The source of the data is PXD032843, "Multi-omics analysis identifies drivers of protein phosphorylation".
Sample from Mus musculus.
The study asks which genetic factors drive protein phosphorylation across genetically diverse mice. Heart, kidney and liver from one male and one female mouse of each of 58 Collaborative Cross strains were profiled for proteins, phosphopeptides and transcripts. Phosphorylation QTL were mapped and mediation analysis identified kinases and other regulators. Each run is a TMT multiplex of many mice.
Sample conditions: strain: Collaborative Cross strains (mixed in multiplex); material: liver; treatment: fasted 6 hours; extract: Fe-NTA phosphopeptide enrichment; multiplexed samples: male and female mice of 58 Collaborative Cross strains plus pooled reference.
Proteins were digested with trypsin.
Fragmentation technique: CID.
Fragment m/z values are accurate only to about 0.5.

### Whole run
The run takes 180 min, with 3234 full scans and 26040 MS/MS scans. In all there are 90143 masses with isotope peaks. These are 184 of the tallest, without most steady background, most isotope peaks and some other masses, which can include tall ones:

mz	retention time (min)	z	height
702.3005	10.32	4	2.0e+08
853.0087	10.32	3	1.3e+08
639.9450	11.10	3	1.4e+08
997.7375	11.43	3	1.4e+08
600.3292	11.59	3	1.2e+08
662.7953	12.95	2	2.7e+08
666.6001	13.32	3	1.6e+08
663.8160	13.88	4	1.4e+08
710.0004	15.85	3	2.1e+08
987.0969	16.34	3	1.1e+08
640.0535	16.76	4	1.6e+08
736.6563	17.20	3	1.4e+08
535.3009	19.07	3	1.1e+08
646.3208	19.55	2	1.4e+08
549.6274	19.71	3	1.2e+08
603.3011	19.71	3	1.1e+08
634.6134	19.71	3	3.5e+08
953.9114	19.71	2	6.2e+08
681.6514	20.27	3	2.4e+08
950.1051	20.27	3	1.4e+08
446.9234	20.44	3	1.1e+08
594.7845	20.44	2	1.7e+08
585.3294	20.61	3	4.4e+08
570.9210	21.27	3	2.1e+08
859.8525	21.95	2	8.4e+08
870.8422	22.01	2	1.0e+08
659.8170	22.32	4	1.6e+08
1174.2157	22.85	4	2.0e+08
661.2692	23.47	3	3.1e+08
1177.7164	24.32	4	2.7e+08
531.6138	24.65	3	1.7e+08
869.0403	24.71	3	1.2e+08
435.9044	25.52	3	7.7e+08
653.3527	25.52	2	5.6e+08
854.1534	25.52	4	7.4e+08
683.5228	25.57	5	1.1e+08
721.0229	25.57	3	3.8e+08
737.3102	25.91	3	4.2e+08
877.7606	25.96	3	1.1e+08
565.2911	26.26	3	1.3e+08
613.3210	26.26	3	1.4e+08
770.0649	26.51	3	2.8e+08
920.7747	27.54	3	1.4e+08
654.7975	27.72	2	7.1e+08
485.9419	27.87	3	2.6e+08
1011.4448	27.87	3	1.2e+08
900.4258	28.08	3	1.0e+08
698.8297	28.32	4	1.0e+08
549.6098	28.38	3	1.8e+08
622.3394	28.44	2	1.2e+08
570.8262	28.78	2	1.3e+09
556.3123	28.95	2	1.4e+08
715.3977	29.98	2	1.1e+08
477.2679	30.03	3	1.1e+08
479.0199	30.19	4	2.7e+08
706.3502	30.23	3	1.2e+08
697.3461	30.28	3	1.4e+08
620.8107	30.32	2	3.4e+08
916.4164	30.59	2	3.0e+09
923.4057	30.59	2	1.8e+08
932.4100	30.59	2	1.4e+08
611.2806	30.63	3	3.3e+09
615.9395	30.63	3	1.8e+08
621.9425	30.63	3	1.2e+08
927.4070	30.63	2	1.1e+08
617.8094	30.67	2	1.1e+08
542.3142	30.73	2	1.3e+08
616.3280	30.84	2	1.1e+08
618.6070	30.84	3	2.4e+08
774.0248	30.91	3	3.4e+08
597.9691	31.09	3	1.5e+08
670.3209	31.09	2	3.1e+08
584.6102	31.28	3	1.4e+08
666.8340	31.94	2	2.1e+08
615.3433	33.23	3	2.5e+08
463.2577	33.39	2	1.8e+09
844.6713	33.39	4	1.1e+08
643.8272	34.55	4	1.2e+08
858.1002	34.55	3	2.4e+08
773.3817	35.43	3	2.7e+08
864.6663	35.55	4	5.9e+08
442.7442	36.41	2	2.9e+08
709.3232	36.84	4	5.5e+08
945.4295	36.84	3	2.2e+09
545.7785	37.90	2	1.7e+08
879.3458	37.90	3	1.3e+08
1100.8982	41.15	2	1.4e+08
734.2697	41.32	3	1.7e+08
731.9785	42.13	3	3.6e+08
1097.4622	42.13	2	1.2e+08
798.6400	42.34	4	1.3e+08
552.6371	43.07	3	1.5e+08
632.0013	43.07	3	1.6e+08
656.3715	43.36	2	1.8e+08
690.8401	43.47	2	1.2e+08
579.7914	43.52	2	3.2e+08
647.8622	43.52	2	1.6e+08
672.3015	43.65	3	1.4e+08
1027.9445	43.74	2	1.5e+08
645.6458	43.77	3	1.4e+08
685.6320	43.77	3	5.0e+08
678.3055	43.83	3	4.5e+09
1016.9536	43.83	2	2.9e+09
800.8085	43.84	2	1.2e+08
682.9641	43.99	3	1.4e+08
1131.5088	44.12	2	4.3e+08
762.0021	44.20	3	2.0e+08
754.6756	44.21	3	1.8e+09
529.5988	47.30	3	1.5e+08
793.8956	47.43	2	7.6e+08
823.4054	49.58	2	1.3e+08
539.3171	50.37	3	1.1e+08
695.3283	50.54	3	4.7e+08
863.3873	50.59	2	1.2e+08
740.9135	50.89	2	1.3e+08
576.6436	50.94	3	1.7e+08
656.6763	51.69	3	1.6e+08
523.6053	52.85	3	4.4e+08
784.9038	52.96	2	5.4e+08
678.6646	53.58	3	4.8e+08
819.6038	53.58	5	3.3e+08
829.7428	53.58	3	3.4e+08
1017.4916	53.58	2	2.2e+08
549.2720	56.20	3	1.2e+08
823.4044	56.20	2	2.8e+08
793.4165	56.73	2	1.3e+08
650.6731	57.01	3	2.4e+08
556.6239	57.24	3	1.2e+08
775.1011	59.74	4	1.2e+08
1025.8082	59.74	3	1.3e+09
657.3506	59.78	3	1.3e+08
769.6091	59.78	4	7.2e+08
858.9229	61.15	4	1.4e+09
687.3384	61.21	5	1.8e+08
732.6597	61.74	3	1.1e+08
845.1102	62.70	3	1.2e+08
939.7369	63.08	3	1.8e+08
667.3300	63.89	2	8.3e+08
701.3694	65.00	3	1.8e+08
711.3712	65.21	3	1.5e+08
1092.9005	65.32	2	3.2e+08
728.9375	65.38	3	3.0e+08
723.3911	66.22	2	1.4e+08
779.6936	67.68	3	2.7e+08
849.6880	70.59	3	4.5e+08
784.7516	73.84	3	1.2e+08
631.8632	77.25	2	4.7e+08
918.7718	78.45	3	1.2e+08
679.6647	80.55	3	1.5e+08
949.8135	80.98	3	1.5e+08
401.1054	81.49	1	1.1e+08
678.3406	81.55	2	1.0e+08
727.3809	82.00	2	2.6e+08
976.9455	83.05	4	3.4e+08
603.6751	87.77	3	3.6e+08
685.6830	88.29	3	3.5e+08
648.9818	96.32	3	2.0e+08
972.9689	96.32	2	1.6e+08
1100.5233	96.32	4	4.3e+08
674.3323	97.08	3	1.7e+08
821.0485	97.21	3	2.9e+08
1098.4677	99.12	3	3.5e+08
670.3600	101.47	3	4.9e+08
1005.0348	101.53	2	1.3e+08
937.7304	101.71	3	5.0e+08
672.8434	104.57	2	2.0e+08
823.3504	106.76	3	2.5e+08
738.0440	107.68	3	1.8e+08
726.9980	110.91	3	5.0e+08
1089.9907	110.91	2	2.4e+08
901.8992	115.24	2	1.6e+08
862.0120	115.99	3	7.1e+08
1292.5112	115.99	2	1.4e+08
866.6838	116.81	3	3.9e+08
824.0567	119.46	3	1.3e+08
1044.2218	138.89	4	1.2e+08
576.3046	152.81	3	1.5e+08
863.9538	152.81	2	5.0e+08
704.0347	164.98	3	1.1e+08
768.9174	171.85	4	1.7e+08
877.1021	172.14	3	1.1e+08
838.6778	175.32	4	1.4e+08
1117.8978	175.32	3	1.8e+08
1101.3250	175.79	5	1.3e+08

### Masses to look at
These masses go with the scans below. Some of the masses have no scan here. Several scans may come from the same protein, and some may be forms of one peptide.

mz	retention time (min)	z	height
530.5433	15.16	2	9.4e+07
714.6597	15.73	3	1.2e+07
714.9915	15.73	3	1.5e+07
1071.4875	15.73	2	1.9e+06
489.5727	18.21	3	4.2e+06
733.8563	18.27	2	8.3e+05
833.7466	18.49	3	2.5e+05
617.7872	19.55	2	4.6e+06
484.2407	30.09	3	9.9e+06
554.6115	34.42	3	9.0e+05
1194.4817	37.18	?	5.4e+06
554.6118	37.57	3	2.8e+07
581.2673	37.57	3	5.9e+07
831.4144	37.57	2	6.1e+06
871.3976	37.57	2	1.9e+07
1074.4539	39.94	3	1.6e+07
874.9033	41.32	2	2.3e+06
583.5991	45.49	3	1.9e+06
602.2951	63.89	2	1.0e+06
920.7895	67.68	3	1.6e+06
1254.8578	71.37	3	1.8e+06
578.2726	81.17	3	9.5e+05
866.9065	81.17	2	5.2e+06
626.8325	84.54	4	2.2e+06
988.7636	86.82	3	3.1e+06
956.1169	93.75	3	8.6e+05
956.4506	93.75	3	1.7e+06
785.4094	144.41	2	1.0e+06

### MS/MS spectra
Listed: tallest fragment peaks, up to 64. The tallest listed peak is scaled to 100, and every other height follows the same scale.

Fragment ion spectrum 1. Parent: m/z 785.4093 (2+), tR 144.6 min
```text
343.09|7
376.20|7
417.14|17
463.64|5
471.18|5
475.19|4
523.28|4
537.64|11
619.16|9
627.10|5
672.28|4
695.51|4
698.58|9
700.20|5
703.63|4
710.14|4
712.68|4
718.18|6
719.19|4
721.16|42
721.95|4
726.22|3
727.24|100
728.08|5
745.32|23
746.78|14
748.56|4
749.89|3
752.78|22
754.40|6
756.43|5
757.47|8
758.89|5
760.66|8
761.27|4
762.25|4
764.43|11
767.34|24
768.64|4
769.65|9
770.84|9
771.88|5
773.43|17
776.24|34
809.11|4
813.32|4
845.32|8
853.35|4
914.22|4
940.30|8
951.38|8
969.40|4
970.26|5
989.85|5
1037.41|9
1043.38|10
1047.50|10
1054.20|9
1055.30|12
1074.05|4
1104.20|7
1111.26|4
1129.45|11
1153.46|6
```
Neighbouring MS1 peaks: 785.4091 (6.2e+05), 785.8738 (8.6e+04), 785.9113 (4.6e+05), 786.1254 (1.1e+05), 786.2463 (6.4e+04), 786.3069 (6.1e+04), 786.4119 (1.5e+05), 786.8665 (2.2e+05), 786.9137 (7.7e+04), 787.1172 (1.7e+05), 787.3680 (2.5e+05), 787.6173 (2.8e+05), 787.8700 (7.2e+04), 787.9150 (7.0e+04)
Peak identities: 417.14 = y3+ +IER, 619.16 = y5+ +SD, 845.32 = y7+ +LL, 343.09 = b1+ +[+229.1629]-I, 471.18 = b3+ +GA, 951.38 = b7+, 1129.45 = y11-H3PO4+, 627.10 = b5-H3PO4+, 853.35 = b7-H3PO4+, 940.30 = b8-H3PO4+, 1055.30 = b9-H3PO4+, 776.24 = parent-H2O++
Best candidate: [+229.1629]-IGASS[+79.9663]LLSDIER 0.70; [+229.1629]-IGAS[+79.9663]SLLSDIER 0.25

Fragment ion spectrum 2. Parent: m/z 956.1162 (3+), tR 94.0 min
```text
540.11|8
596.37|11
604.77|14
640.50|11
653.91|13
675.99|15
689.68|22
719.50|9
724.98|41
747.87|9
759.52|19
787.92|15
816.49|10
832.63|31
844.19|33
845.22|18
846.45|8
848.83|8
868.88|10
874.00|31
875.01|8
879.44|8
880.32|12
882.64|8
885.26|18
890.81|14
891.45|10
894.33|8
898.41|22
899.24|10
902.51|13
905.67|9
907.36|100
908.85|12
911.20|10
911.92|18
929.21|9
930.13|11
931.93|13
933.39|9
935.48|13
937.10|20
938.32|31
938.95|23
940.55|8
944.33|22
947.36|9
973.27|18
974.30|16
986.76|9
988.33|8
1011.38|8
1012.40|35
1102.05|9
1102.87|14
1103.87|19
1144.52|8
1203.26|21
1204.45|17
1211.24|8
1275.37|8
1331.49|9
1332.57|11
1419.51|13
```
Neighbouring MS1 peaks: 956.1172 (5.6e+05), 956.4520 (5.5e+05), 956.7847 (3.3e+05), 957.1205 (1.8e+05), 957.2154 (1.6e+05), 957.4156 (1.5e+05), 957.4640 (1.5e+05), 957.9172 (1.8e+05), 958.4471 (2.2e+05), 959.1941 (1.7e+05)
Peak identities: 844.19 = y8+, 973.27 = y9+ +E, 1203.26 = y11+ +TE, 1331.49 = y13+ +GA, 596.37 = b8++, 724.98 = b11++ +DAA, 832.63 = b14++ +SGA, 882.64 = b15++ +T, 947.36 = b16++ +E, 1012.40 = b17++ +E, 1211.24 = b21++, 604.77 = b9-H3PO4++, 719.50 = b12-H3PO4++, 747.87 = b13-H3PO4++, 874.00 = b15-H2O++, 898.41 = b16-H3PO4++, 938.32 = b16-H2O++, 845.22 = y8+ isotope, 1204.45 = y11+ isotope
Best candidate: [+229.1629]-S[+79.9663]NSTEHLLDAASGATEEPTEATLGR 0.45; [+229.1629]-SNS[+79.9663]TEHLLDAASGATEEPTEATLGR 0.30; [+229.1629]-SNST[+79.9663]EHLLDAASGATEEPTEATLGR 0.25

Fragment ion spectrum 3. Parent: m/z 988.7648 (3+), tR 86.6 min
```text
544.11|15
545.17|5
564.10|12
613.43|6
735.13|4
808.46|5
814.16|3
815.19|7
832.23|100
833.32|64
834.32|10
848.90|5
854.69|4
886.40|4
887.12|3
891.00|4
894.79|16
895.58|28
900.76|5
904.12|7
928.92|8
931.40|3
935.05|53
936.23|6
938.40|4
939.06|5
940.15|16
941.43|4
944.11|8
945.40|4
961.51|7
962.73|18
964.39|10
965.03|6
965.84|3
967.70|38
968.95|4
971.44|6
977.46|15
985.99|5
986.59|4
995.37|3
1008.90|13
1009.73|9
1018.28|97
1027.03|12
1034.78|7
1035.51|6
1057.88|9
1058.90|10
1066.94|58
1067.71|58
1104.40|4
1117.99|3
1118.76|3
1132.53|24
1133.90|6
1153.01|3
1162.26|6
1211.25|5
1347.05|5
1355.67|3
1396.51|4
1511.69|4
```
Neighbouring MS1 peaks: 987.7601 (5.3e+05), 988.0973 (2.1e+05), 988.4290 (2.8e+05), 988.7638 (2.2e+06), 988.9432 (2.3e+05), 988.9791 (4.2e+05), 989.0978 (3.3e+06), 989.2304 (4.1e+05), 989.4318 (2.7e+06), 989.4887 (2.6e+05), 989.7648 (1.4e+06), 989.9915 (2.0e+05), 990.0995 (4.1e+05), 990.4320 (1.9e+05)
Peak identities: 832.23 = y7+, 1117.99 = y18++, 1211.25 = y20++ +SV, 544.11 = b3+ +[+229.1629]-AQD, 808.46 = b12++, 1066.94 = b16++, 962.73 = y16-H3PO4++, 1118.76 = y19-H3PO4++, 1162.26 = y20-H3PO4++, 564.10 = b9-H3PO4++, 904.12 = b14-H3PO4++, 1018.28 = b16-H3PO4++, 1057.88 = b16-H2O++, 545.17 = b3+ isotope, 833.32 = y7+ isotope
Best candidate: [+229.1629]-AQDSVGRS[+79.9663]DNEM[+15.9949]C[+57.0215]ELDPGQFIDR 0.75; [+229.1629]-AQDS[+79.9663]VGRSDNEM[+15.9949]C[+57.0215]ELDPGQFIDR 0.25

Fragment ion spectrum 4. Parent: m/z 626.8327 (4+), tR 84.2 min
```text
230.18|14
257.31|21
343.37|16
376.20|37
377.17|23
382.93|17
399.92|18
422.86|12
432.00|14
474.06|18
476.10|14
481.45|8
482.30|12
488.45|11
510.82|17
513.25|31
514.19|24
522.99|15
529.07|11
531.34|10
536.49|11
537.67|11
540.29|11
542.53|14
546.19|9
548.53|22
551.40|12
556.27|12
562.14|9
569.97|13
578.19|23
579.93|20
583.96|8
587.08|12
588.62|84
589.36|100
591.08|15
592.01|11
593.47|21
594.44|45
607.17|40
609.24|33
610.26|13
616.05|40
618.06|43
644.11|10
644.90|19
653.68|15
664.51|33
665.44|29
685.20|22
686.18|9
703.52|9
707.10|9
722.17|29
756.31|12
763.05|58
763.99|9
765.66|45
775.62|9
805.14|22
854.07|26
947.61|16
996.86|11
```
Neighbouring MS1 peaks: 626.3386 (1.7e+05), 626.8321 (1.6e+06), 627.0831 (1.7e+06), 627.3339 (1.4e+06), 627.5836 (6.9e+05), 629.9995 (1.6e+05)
Peak identities: 376.20 = y1+ +K[+229.1629], 513.25 = y2+ +H, 257.31 = y2++, 685.20 = y4+ +GD, 343.37 = y4++, 399.92 = y5++ +I, 588.62 = y9++, 653.68 = y10++ +E, 722.17 = y11++ +H, 765.66 = y12++ +S, 488.45 = b6++, 854.07 = b13++, 382.93 = b5-H3PO4++, 551.40 = b8-H3PO4++, 616.05 = b9-H3PO4++, 805.14 = b13-H3PO4++, 947.61 = b16-H3PO4++, 664.51 = b10-H3PO4++ or b9++, 686.18 = y4+ isotope
Best candidate: [+229.1629]-SQLS[+79.9663]HLSHEPPLAIGDHK[+229.1629] 0.55; [+229.1629]-S[+79.9663]QLSHLSHEPPLAIGDHK[+229.1629] 0.40

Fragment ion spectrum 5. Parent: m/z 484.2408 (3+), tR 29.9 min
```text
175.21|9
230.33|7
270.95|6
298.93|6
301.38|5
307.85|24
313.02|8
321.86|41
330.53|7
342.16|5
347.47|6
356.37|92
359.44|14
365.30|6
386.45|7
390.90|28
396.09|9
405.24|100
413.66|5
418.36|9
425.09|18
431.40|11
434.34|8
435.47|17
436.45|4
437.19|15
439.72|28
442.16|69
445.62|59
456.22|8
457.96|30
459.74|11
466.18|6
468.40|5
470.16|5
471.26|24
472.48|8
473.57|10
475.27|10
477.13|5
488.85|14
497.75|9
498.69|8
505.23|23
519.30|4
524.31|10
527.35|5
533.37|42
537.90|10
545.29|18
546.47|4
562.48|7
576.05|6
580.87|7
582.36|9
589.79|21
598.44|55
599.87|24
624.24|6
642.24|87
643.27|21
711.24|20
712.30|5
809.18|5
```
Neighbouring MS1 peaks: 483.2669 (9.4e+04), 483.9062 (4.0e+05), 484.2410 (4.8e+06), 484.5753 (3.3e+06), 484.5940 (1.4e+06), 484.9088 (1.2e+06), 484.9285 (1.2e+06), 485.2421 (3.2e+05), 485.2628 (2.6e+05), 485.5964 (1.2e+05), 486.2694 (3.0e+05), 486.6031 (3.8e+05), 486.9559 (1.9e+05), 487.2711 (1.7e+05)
Peak identities: 175.21 = y1+ +R, 545.29 = y5+, 642.24 = y6+ +P, 321.86 = y6++, 365.30 = y7++ +S, 809.18 = b5+, 405.24 = b5++, 582.36 = b9++, 342.16 = y3-NH3+, 468.40 = y9-H3PO4++, 396.09 = b5-H2O++, 537.90 = b8-H2O++, 533.37 = b9-H3PO4++, 589.79 = b10-H3PO4++, 711.24 = b5-H3PO4+ or y7-H2O+, 546.47 = y5+ isotope, 643.27 = y6+ isotope
Best candidate: [+229.1629]-GMS[+79.9663]HSPSVALR 0.60; [+229.1629]-GMSHS[+79.9663]PSVALR 0.30; [+229.1629]-GMSHSPS[+79.9663]VALR 0.10

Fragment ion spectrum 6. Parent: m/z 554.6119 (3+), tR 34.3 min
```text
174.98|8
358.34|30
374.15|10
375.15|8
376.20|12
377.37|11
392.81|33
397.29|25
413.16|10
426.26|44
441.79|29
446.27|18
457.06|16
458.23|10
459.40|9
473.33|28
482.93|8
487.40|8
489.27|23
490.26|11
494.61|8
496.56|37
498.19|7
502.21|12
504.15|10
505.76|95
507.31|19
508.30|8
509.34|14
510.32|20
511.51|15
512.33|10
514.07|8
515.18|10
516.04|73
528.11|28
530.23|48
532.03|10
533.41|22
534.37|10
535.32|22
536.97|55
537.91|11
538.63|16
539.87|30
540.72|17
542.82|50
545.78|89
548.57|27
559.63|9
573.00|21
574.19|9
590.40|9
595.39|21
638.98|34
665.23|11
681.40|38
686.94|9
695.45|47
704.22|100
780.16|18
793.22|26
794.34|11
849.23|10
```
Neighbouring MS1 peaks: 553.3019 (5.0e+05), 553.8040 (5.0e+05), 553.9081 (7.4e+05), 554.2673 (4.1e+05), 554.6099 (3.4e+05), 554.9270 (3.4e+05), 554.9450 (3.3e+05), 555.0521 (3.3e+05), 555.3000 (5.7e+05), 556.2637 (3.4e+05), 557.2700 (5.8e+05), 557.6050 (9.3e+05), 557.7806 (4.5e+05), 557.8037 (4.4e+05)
Peak identities: 174.98 = y1+ +R, 446.27 = y4+ +ASI, 358.34 = y6++ +LR, 441.79 = y7++ +S[+79.9663], 374.15 = b2+ +[+229.1629]-GS, 665.23 = b4+ +YQ, 392.81 = y7-H3PO4++, 514.07 = y9-H3PO4++, 595.39 = b9-H3PO4++, 638.98 = b10-H3PO4++, 695.45 = b11-H3PO4++, 509.34 = a3+
Best candidate: [+229.1629]-GSYQDS[+79.9663]LRASIR 0.98

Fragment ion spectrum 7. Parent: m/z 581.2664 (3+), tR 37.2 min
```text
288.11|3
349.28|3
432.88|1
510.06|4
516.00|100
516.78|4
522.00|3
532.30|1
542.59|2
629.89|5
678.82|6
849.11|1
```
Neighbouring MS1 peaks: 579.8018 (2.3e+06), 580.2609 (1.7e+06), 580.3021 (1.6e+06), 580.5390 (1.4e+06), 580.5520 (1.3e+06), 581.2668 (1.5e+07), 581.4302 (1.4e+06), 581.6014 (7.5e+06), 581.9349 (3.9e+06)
Peak identities: 288.11 = y2+ +IR, 349.28 = y6-H3PO4++, 522.00 = b7-H2O++, 678.82 = b10-H3PO4++
Best candidate: [+229.1629]-GSYQDS[+79.9663]LRAS[+79.9663]IR 0.55; [+229.1629]-GS[+79.9663]YQDSLRAS[+79.9663]IR 0.25

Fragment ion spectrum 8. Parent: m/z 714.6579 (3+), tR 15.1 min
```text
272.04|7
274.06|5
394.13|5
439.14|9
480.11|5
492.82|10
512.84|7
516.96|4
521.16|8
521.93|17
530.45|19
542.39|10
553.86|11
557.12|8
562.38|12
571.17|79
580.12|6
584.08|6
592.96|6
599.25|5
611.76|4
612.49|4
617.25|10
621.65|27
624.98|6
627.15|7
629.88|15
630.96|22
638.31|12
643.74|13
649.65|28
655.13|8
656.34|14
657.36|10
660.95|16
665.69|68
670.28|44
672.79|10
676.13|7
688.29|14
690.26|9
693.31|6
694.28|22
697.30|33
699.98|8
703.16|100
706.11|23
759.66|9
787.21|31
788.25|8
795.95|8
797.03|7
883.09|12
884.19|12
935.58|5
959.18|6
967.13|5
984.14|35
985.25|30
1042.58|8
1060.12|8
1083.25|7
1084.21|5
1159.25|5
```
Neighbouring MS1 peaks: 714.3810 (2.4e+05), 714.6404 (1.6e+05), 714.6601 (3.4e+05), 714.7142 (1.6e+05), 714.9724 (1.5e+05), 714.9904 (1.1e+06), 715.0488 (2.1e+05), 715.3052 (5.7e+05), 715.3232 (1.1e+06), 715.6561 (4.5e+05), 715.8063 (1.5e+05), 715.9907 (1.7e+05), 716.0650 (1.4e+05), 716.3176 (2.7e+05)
Peak identities: 272.04 = y2+ +PR, 439.14 = y3+ +S[+79.9663], 553.86 = y4+ +D, 624.98 = y5+ +A, 795.95 = y7+ +NG, 883.09 = y8+ +S, 492.82 = y9++ +T, 1083.25 = y10+ +V, 542.39 = y10++, 516.96 = b3+ +[+229.1629]-GTE, 630.96 = b4+ +N, 688.29 = b5+ +G, 787.21 = b6+ +V, 530.45 = b9++ +NGT, 759.66 = b14++, 584.08 = y6-H3PO4+, 967.13 = y9-NH3+, 884.19 = b7-NH3+, 521.16 = b9-H2O++, 984.14 = y9+ or b18++, 788.25 = b6+ isotope, 1084.21 = y10+ isotope
Best candidate: [+229.1629]-GTENGVNGTVTSNGADS[+79.9663]PR 0.99

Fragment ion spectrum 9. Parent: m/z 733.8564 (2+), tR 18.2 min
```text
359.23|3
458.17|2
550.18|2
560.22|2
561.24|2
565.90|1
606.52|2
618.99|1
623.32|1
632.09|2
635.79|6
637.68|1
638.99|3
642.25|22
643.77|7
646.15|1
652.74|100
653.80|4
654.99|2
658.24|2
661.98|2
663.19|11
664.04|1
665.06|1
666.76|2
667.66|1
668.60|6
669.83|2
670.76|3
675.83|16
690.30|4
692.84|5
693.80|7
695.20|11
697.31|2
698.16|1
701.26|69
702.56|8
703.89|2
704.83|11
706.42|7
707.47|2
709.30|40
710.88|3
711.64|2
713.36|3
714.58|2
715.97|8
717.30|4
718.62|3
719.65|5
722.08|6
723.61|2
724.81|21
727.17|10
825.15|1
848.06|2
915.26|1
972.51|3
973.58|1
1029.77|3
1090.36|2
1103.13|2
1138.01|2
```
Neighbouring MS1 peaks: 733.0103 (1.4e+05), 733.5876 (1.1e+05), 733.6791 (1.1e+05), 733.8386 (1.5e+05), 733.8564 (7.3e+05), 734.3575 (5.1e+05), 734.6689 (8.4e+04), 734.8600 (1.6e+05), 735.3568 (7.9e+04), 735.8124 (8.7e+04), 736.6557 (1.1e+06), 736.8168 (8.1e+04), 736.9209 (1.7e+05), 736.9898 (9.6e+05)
Peak identities: 359.23 = y3+ +ALR, 642.25 = y6+ +PSV, 658.24 = b4+, 727.17 = b5-H3PO4+, 1090.36 = b8-H2O+, 724.81 = parent-H2O++
Best candidate: [+229.1629]-GM[+15.9949]SHS[+79.9663]PSVALR 0.90

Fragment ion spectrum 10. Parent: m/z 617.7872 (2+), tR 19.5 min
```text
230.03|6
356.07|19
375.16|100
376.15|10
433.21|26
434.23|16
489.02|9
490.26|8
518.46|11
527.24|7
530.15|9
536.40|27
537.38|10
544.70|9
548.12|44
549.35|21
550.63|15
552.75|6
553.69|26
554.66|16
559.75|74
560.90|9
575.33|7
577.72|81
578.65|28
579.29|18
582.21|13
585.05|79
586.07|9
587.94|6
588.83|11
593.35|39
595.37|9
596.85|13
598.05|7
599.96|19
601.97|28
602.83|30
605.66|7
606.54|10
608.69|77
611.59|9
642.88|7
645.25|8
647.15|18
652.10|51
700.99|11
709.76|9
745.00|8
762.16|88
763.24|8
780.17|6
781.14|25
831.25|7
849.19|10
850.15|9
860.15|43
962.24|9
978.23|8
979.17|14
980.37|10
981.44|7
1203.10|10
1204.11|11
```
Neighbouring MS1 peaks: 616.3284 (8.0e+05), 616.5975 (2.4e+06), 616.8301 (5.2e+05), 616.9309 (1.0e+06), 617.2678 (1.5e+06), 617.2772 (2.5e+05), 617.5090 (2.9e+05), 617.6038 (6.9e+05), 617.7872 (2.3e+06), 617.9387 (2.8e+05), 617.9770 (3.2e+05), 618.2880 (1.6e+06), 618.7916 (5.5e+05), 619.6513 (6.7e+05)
Peak identities: 375.16 = y3+ +SLR, 781.14 = y6+ +YQD, 745.00 = b4+, 860.15 = b5+ +D, 356.07 = b2-H3PO4+, 647.15 = b4-H3PO4+, 762.16 = b5-H3PO4+, 849.19 = b6-H3PO4+, 962.24 = b7-H3PO4+, 608.69 = parent-H2O++, 376.15 = y3+ isotope
Best candidate: [+229.1629]-GS[+79.9663]YQDSLR 0.99

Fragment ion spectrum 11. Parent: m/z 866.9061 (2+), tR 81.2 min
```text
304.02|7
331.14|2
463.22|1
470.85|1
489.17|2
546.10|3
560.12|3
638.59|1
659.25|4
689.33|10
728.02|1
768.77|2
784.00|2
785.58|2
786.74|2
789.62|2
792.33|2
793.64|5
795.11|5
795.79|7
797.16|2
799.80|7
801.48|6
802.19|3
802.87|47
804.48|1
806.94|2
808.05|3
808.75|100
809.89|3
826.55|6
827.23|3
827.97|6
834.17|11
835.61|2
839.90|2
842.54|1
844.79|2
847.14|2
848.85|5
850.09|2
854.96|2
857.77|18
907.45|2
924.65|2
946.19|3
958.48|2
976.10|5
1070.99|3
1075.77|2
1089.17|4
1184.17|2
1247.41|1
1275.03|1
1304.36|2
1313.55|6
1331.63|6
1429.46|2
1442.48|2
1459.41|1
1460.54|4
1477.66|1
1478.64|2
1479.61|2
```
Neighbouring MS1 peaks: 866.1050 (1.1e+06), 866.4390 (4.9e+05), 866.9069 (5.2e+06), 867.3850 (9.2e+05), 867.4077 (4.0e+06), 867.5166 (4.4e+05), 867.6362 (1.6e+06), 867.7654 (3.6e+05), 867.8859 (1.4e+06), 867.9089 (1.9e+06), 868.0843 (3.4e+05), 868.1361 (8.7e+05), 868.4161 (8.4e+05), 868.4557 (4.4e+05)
Peak identities: 304.02 = y2+ +ER, 546.10 = y4+ +LE, 659.25 = y5+ +I, 331.14 = b1+ +[+229.1629]-T, 489.17 = b3+ +GT, 560.12 = b4+ +A, 689.33 = b5+ +E, 946.19 = y8-H3PO4+, 1247.41 = y11-H3PO4+, 1304.36 = y12-H3PO4+, 802.19 = b6-H2O+, 1331.63 = b11-H3PO4+, 1460.54 = b12-H3PO4+, 792.33 = a6+, 857.77 = parent-H2O++
Best candidate: [+229.1629]-TGTAEMSS[+79.9663]ILEER 0.98

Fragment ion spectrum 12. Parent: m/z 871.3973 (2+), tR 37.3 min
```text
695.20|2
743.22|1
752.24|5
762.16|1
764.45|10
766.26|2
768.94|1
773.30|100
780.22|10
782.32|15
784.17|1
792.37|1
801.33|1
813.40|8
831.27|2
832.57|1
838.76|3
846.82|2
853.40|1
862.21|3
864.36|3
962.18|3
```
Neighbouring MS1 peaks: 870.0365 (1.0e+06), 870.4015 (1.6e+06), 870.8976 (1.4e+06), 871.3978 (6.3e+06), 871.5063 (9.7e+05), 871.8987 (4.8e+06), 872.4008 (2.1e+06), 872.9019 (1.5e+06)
Peak identities: 780.22 = b5+, 864.36 = y7-H3PO4+, 752.24 = a5+
Best candidate: [+229.1629]-GSYQDS[+79.9663]LRAS[+79.9663]IR 0.40; [+229.1629]-GS[+79.9663]YQDSLRAS[+79.9663]IR 0.10; [+229.1629]-GS[+79.9663]YQDS[+79.9663]LRASIR 0.05

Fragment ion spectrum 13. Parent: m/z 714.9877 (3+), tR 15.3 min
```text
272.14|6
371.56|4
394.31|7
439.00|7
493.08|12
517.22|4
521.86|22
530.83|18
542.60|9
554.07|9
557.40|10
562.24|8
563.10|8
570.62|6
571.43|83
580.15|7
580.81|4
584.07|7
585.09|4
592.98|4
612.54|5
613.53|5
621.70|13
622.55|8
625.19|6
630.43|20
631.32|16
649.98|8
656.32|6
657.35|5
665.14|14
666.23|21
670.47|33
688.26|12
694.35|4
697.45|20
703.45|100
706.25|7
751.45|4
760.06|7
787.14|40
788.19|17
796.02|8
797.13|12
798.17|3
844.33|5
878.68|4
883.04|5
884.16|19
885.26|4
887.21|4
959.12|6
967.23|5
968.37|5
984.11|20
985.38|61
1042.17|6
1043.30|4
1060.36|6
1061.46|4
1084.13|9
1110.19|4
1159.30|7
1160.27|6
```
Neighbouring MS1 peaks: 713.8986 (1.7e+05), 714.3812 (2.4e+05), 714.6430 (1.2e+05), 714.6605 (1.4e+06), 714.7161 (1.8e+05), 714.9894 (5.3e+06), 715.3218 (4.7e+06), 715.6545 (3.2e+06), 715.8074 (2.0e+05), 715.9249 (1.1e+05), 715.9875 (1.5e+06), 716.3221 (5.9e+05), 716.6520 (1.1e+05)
Peak identities: 272.14 = y2+ +PR, 439.00 = y3+ +S[+79.9663], 554.07 = y4+ +D, 625.19 = y5+ +A, 797.13 = y7+ +N[+0.9840]G, 884.16 = y8+ +S, 493.08 = y9++ +T, 1084.13 = y10+ +V, 542.60 = y10++, 621.70 = y12++ +GT, 517.22 = b3+ +[+229.1629]-GTE, 688.26 = b5+ +NG, 787.14 = b6+ +V, 630.43 = b11++, 665.14 = y6-NH3+ or b12-H2O++, 985.38 = y9+ or b18++, 788.19 = b6+ isotope, 798.17 = y7+ isotope, 885.26 = y8+ isotope
Best candidate: [+229.1629]-GTENGVNGTVTSN[+0.9840]GADS[+79.9663]PR 0.50; [+229.1629]-GTENGVN[+0.9840]GTVTSNGADS[+79.9663]PR 0.40

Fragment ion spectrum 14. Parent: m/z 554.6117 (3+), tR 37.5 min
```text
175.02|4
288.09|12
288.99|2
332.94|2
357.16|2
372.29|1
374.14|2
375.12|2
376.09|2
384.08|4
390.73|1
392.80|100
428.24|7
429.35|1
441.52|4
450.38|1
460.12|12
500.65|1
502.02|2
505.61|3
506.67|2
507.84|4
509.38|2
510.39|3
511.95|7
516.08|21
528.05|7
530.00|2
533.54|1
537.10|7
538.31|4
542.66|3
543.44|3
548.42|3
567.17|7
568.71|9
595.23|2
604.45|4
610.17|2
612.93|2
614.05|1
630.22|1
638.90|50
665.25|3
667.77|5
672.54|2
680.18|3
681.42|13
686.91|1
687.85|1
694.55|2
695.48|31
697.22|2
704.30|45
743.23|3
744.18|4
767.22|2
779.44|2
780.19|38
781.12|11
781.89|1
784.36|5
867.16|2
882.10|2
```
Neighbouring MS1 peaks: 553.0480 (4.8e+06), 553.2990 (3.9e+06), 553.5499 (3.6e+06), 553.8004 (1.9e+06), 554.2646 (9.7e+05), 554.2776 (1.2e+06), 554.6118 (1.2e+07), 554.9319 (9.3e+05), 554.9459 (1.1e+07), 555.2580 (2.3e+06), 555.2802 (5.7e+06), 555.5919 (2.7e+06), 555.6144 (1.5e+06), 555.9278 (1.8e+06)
The same precursor as scan 6, but 3 min later. A modification may sit on another residue here, which would move the fragments between the two sites. Recurring here: that scan's b2+, b4+, y1+ and y7++.
Peak identities: 175.02 = y1+ +R, 288.09 = y2+ +I, 441.52 = y7++, 374.14 = b2+ +[+229.1629]-GS, 537.10 = b3+ +Y, 665.25 = b4+ +Q, 780.19 = b5+ +D, 867.16 = b6+ +S, 568.71 = b8++ +LR, 604.45 = b9++ +A, 357.16 = y3-H3PO4+, 428.24 = y4-H3PO4+, 784.36 = y7-H3PO4+, 392.80 = y7-H3PO4++, 638.90 = b10-H3PO4++, 695.48 = b11-H3PO4++, 429.35 = y4-H3PO4+ isotope, 781.12 = b5+ isotope
Best candidate: [+229.1629]-GSYQDSLRAS[+79.9663]IR 0.90; [+229.1629]-GSYQDS[+79.9663]LRASIR 0.05

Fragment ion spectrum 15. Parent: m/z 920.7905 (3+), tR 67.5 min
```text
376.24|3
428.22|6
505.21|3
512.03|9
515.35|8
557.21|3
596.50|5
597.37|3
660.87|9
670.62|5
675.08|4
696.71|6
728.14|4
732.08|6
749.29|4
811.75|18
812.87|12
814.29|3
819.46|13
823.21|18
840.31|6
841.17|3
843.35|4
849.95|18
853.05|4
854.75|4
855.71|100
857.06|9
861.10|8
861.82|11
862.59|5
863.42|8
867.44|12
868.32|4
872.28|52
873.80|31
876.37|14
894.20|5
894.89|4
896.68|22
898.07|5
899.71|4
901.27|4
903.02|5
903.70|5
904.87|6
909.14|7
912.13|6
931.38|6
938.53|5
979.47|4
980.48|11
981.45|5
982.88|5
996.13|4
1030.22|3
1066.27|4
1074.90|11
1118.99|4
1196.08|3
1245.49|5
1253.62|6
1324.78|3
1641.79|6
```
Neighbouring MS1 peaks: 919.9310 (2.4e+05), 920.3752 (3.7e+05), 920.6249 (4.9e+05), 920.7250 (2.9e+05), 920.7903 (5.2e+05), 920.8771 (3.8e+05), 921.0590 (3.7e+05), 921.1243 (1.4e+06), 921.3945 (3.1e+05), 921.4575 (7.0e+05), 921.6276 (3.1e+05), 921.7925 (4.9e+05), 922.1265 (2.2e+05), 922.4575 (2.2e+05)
Peak identities: 428.22 = y3+ +RPR, 1074.90 = y20++, 515.35 = b3+ +[+229.1629]-ATI, 867.44 = b7+, 861.10 = b14++, 660.87 = y19-H3PO4+++, 811.75 = b14-H3PO4++, 840.31 = b15-H3PO4++, 1196.08 = b22-H3PO4++
Best candidate: [+229.1629]-ATIPAALQAQES[+79.9663]TEGPGTGQDRPR 0.50; [+229.1629]-ATIPAALQAQESTEGPGT[+79.9663]GQDRPR 0.25; [+229.1629]-ATIPAALQAQEST[+79.9663]EGPGTGQDRPR 0.15

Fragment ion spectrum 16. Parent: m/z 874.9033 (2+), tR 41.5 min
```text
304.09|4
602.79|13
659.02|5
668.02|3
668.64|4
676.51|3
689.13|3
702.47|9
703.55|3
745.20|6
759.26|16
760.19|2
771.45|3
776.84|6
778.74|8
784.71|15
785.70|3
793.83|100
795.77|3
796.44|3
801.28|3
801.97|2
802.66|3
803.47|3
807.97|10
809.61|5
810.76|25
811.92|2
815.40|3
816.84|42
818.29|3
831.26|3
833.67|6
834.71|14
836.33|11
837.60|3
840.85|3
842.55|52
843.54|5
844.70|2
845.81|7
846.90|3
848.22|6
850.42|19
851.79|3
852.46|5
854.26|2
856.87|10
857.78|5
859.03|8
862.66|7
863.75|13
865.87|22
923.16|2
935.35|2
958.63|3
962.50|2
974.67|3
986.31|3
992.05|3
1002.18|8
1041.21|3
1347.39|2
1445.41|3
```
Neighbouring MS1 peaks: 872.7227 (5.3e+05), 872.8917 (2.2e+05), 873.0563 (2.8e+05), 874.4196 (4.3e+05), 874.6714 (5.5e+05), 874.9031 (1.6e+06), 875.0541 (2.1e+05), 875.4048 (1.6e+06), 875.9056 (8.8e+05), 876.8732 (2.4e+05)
Peak identities: 304.09 = y2+ +ER, 836.33 = b6+, 815.40 = y7-H3PO4+, 962.50 = y8-H3PO4+, 818.29 = b6-H2O+, 865.87 = parent-H2O++
Best candidate: [+229.1629]-TGTAEM[+15.9949]SS[+79.9663]ILEER 0.80; [+229.1629]-TGTAEM[+15.9949]S[+79.9663]SILEER 0.10

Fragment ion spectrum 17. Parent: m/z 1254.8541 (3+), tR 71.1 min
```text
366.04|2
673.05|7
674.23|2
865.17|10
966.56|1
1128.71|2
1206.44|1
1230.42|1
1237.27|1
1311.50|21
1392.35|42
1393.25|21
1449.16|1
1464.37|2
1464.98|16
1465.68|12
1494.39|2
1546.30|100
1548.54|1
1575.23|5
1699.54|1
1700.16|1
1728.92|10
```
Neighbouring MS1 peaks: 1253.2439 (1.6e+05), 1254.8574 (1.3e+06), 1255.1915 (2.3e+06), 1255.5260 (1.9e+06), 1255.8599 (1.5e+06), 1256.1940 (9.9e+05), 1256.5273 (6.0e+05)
Peak identities: no ion series assigned
Best candidate: no confident match

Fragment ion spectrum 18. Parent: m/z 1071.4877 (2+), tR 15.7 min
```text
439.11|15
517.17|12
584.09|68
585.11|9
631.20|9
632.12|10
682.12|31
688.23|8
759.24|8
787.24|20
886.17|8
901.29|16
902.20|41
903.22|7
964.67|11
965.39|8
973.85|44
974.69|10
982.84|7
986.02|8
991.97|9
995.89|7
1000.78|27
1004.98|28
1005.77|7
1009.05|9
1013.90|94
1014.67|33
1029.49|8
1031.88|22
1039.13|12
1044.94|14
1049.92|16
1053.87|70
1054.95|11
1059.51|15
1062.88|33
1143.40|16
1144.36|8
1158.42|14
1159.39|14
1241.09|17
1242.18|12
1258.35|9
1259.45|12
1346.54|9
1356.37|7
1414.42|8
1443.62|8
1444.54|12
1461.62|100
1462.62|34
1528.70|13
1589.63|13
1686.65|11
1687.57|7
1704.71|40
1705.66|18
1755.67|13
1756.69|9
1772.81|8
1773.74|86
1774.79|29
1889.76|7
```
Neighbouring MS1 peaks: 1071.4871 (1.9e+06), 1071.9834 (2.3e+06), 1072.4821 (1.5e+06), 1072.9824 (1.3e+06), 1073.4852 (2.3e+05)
The same neutral mass as scan 8, in a different charge state. Shared peaks include scan 8's b3+, b4+, b5+, b6+ and y3+.
Peak identities: 439.11 = y3+ +S[+79.9663]PR, 682.12 = y6+ +GAD, 517.17 = b3+ +[+229.1629]-GTE, 631.20 = b4+ +N, 688.23 = b5+ +G, 787.24 = b6+ +V, 901.29 = b7+ +N, 1059.51 = b9+ +GT, 1158.42 = b10+ +V, 1259.45 = b11+ +T, 1346.54 = b12+ +S, 584.09 = y6-H3PO4+, 886.17 = y9-H3PO4+, 1143.40 = y12-H3PO4+, 1356.37 = y14-H3PO4+, 1443.62 = b13-NH3+, 1686.65 = b16-NH3+, 1772.81 = b17-H3PO4+, 759.24 = a6+, 585.11 = y6-H3PO4+ isotope, 1144.36 = y12-H3PO4+ isotope, 1687.57 = b16-NH3+ isotope
Best candidate: [+229.1629]-GTENGVNGTVTSNGADS[+79.9663]PR 0.99

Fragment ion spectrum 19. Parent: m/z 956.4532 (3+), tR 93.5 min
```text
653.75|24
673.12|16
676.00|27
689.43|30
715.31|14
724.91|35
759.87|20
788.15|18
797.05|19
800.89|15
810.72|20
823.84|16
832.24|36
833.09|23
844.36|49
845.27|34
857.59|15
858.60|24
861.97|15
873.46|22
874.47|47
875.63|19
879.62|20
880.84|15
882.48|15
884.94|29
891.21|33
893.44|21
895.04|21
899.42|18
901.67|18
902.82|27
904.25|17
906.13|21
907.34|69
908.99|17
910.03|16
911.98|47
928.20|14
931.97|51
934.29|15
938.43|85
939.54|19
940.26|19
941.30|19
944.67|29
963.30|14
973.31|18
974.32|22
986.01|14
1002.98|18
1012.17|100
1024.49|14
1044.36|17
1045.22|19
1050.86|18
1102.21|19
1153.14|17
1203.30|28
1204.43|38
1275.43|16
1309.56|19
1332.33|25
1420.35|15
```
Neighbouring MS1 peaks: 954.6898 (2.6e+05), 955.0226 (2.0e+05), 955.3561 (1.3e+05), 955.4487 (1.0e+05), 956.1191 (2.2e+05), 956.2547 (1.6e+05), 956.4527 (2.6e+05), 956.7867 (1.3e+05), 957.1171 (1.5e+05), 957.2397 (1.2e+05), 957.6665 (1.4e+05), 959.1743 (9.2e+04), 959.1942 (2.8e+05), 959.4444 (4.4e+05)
Peak identities: 844.36 = y8+, 973.31 = y9+ +E, 895.04 = y18++, 653.75 = b9++, 689.43 = b10++ +A, 724.91 = b11++ +A, 797.05 = b13++ +SG, 832.24 = b14++ +A, 1012.17 = b17++ +TEE, 676.00 = b11-H3PO4++, 938.43 = b16-H2O++
Best candidate: [+229.1629]-SNS[+79.9663]TEHLLDAASGATEEPTEATLGR picked at isotope +1 0.25; [+229.1629]-SNST[+79.9663]EHLLDAASGATEEPTEATLGR picked at isotope +1 0.20; [+229.1629]-S[+79.9663]NSTEHLLDAASGATEEPTEATLGR picked at isotope +1 0.10

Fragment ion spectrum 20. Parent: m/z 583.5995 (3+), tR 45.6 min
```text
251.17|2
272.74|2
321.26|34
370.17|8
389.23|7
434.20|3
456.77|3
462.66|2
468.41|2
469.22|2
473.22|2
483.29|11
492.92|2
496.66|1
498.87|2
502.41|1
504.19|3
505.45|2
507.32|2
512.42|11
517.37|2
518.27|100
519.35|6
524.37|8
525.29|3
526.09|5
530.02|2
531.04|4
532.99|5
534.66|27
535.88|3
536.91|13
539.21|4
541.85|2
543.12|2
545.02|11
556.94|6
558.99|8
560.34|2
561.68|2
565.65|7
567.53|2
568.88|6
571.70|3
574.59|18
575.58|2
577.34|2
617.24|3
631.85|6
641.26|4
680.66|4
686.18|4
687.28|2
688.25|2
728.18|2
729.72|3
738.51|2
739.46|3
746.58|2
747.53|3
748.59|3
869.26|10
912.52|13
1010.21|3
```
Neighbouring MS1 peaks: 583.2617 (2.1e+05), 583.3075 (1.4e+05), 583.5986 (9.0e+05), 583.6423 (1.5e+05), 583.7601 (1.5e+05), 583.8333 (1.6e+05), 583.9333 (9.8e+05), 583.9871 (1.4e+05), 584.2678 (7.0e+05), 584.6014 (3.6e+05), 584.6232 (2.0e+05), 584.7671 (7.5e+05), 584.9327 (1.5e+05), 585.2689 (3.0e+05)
Peak identities: 389.23 = y3+ +LTR, 504.19 = y4+ +D, 617.24 = y5+ +L, 912.52 = y8-H3PO4+, 456.77 = y8-H3PO4++, 641.26 = b4-H3PO4+, 321.26 = b4-H3PO4++, 738.51 = b5-H3PO4+, 434.20 = b6-H3PO4++, 574.59 = b8-H3PO4++, 631.85 = b9-H3PO4++, 473.22 = a2+, 483.29 = b6++ or b2-H2O+
Best candidate: [+229.1629]-DRAS[+79.9663]PES[+79.9663]LDLTR 0.99

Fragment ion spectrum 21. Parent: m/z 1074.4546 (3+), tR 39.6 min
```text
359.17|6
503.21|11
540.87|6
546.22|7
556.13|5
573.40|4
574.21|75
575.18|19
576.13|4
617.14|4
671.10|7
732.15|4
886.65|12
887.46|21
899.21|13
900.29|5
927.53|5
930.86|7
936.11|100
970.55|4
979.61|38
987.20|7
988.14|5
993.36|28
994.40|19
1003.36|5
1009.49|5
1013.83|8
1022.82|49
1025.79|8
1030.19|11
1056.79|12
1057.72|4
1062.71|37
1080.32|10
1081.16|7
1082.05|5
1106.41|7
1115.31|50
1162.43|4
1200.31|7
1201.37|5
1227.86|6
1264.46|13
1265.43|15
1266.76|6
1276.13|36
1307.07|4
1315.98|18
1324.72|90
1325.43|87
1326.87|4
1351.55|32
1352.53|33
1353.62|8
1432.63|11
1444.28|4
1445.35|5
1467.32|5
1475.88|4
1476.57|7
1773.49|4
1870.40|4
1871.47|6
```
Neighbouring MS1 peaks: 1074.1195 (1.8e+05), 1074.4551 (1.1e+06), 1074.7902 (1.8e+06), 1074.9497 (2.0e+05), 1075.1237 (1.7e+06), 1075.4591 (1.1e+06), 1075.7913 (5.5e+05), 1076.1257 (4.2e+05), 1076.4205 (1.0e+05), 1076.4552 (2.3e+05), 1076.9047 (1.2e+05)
Peak identities: 359.17 = y3+ +SPR, 617.14 = y5+ +EE, 732.15 = y6+ +D, 899.21 = y7+ +S[+79.9663], 1200.31 = y9+ +DW, 1444.28 = y11+ +DE, 1773.49 = y15+, 887.46 = y15++, 936.11 = y16++ +P, 979.61 = y17++ +S, 1022.82 = y18++ +S, 1115.31 = y20++ +SP, 1227.86 = y22++ +PQ, 1276.13 = y23++ +P, 1324.72 = y24++ +P, 503.21 = b3+ +[+229.1629]-DGT, 574.21 = b4+ +A, 671.10 = b5+ +P, 993.36 = b8+ +PPQ, 1080.32 = b9+ +S, 1264.46 = b11+ +PS, 1351.55 = b12+ +S, 1162.43 = b21++, 987.20 = y8-H3PO4+, 886.65 = y16-H3PO4++, 1013.83 = y18-H2O++, 556.13 = b4-H2O+, 546.22 = a4+, 1315.98 = y24-NH3++ or y24-H2O++, 575.18 = b4+ isotope, 900.29 = y7+ isotope, 988.14 = y8-H3PO4+ isotope, 994.40 = b8+ isotope, 1081.16 = b9+ isotope, 1201.37 = y9+ isotope, 1352.53 = b12+ isotope
Best candidate: [+229.1629]-DGTAPPPQSPSSPGSGQDEDWS[+79.9663]DEESPR 0.90; [+229.1629]-DGTAPPPQSPSSPGSGQDEDWSDEES[+79.9663]PR 0.10

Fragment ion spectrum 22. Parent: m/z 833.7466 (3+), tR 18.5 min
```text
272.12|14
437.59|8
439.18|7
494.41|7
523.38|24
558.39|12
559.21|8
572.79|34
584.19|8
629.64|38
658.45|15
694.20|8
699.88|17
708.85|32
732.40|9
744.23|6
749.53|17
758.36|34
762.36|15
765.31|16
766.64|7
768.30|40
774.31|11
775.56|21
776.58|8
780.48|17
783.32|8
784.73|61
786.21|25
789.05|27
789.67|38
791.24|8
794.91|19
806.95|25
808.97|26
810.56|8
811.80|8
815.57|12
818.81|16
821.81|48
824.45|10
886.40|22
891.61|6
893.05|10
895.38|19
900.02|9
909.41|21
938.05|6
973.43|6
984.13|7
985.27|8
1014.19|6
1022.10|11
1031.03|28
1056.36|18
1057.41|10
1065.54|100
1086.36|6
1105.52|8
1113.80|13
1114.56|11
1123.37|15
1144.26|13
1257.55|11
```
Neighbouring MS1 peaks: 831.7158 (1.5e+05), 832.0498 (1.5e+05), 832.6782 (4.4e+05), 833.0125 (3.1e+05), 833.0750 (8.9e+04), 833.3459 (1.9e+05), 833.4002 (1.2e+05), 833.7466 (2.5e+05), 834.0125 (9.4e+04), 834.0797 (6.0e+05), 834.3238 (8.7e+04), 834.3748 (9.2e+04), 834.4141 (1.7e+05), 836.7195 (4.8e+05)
Relative to scan 8, this peptide measures about 357.27 Da heavier. Recurring here: that scan's y2+ and y3+. Moved by the same mass, divided by the ion's charge: that scan's b9++ to 708.85 (b10++ here), b14++ to 938.05 (b15++ here).
Peak identities: 272.12 = y2+ +PR, 439.18 = y3+ +S[+79.9663], 984.13 = y9+, 523.38 = b6++, 572.79 = b7++ +V, 658.45 = b9++ +NG, 708.85 = b10++ +T, 758.36 = b11++ +V, 808.97 = b12++ +T, 909.41 = b14++ +SN, 938.05 = b15++ +G, 973.43 = b16++ +A, 1031.03 = b17++ +D, 886.40 = y9-H3PO4+, 985.27 = y10-H3PO4+, 1086.36 = y11-H3PO4+, 1257.55 = y13-H3PO4+, 699.88 = b10-H2O++, 749.53 = b11-H2O++, 1022.10 = b17-H2O++, 1065.54 = b18-H3PO4++, 1105.52 = b18-H2O++, 629.64 = y13-H3PO4++ or b8++
Best candidate: [+229.1629]-K[+229.1629]GTENGVNGTVTSNGADS[+79.9663]PR 0.99

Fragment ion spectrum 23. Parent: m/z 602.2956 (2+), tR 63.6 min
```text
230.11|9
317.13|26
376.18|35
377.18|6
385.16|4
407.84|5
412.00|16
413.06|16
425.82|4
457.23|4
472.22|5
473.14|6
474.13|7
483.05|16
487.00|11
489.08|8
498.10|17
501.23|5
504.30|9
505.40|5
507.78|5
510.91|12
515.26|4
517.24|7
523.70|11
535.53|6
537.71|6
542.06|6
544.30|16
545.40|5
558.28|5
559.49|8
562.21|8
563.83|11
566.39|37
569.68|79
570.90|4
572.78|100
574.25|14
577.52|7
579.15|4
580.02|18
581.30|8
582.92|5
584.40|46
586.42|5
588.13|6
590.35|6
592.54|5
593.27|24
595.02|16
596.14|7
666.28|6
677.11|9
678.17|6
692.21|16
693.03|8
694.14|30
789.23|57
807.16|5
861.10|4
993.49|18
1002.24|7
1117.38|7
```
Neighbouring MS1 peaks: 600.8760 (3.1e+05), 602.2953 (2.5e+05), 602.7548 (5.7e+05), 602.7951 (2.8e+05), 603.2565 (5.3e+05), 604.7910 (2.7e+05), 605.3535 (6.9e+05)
Peak identities: no ion series assigned
Best candidate: unassigned

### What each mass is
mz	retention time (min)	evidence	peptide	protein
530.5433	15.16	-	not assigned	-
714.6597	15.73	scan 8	[+229.1629]-GTENGVNGTVTSNGADS[+79.9663]PR	Tram1
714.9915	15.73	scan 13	[+229.1629]-GTENGVNGTVTSN[+0.9840]GADS[+79.9663]PR (uncertain)	Tram1
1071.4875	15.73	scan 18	[+229.1629]-GTENGVNGTVTSNGADS[+79.9663]PR	Tram1
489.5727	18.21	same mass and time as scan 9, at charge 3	[+229.1629]-GM[+15.9949]SHS[+79.9663]PSVALR	Prox1
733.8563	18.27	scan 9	[+229.1629]-GM[+15.9949]SHS[+79.9663]PSVALR	Prox1
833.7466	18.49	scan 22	[+229.1629]-K[+229.1629]GTENGVNGTVTSNGADS[+79.9663]PR	Tram1
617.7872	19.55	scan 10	[+229.1629]-GS[+79.9663]YQDSLR	Abcb11
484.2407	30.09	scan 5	[+229.1629]-GMS[+79.9663]HSPSVALR (site uncertain)	Prox1
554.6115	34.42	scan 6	[+229.1629]-GSYQDS[+79.9663]LRASIR	Abcb11
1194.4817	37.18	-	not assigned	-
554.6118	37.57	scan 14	[+229.1629]-GSYQDSLRAS[+79.9663]IR (site uncertain)	Abcb11
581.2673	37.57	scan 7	[+229.1629]-GSYQDS[+79.9663]LRAS[+79.9663]IR (uncertain)	Abcb11, if the peptide is right
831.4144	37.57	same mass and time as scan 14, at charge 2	[+229.1629]-GSYQDSLRAS[+79.9663]IR (site uncertain)	Abcb11
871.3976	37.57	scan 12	[+229.1629]-GSYQDS[+79.9663]LRAS[+79.9663]IR (only a guess)	Abcb11, if the peptide is right
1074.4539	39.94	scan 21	[+229.1629]-DGTAPPPQSPSSPGSGQDEDWS[+79.9663]DEESPR (site uncertain)	Pacsin3
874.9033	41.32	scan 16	[+229.1629]-TGTAEM[+15.9949]SS[+79.9663]ILEER (site uncertain)	Atp5f1a
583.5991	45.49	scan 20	[+229.1629]-DRAS[+79.9663]PES[+79.9663]LDLTR	Prox1
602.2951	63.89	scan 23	not assigned	-
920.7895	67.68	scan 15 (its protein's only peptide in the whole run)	[+229.1629]-ATIPAALQAQES[+79.9663]TEGPGTGQDRPR (site uncertain)	Cyp27a1 (rests on one peptide)
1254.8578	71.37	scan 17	not assigned	-
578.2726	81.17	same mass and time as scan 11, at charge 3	[+229.1629]-TGTAEMSS[+79.9663]ILEER	Atp5f1a
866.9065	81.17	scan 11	[+229.1629]-TGTAEMSS[+79.9663]ILEER	Atp5f1a
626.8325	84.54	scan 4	[+229.1629]-SQLS[+79.9663]HLSHEPPLAIGDHK[+229.1629] (site uncertain)	Abcb11
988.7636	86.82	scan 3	[+229.1629]-AQDSVGRS[+79.9663]DNEM[+15.9949]C[+57.0215]ELDPGQFIDR (site uncertain)	Prox1
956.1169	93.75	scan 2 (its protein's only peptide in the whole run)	[+229.1629]-S[+79.9663]NSTEHLLDAASGATEEPTEATLGR (site uncertain)	Sh2b2 (rests on one peptide)
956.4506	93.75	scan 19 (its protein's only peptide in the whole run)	[+229.1629]-SNS[+79.9663]TEHLLDAASGATEEPTEATLGR picked at isotope +1 (only a guess)	Sh2b2, if the peptide is right (rests on one peptide)
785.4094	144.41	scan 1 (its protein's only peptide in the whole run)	[+229.1629]-IGASS[+79.9663]LLSDIER (site uncertain)	Dera (rests on one peptide)

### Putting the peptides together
- Scans 3, 5, 9 and 20: 3 peptides of Prospero homeobox protein 1 (Prox1, P48437). These scans cover residues 175-185, 288-310 and 508-519 of its 737 residues.
- Scans 4, 6, 10 and 14: 3 peptides of Bile salt export pump (Abcb11, Q9QY30). These scans cover residues 687-698 and 703-720 of its 1321 residues. Scans 7 and 12 may belong here too.
- Scans 8, 13, 18 and 22: 2 peptides of Translocating chain-associated membrane protein 1 (Tram1, Q91V04). These scans cover residues 348-367 of its 374 residues.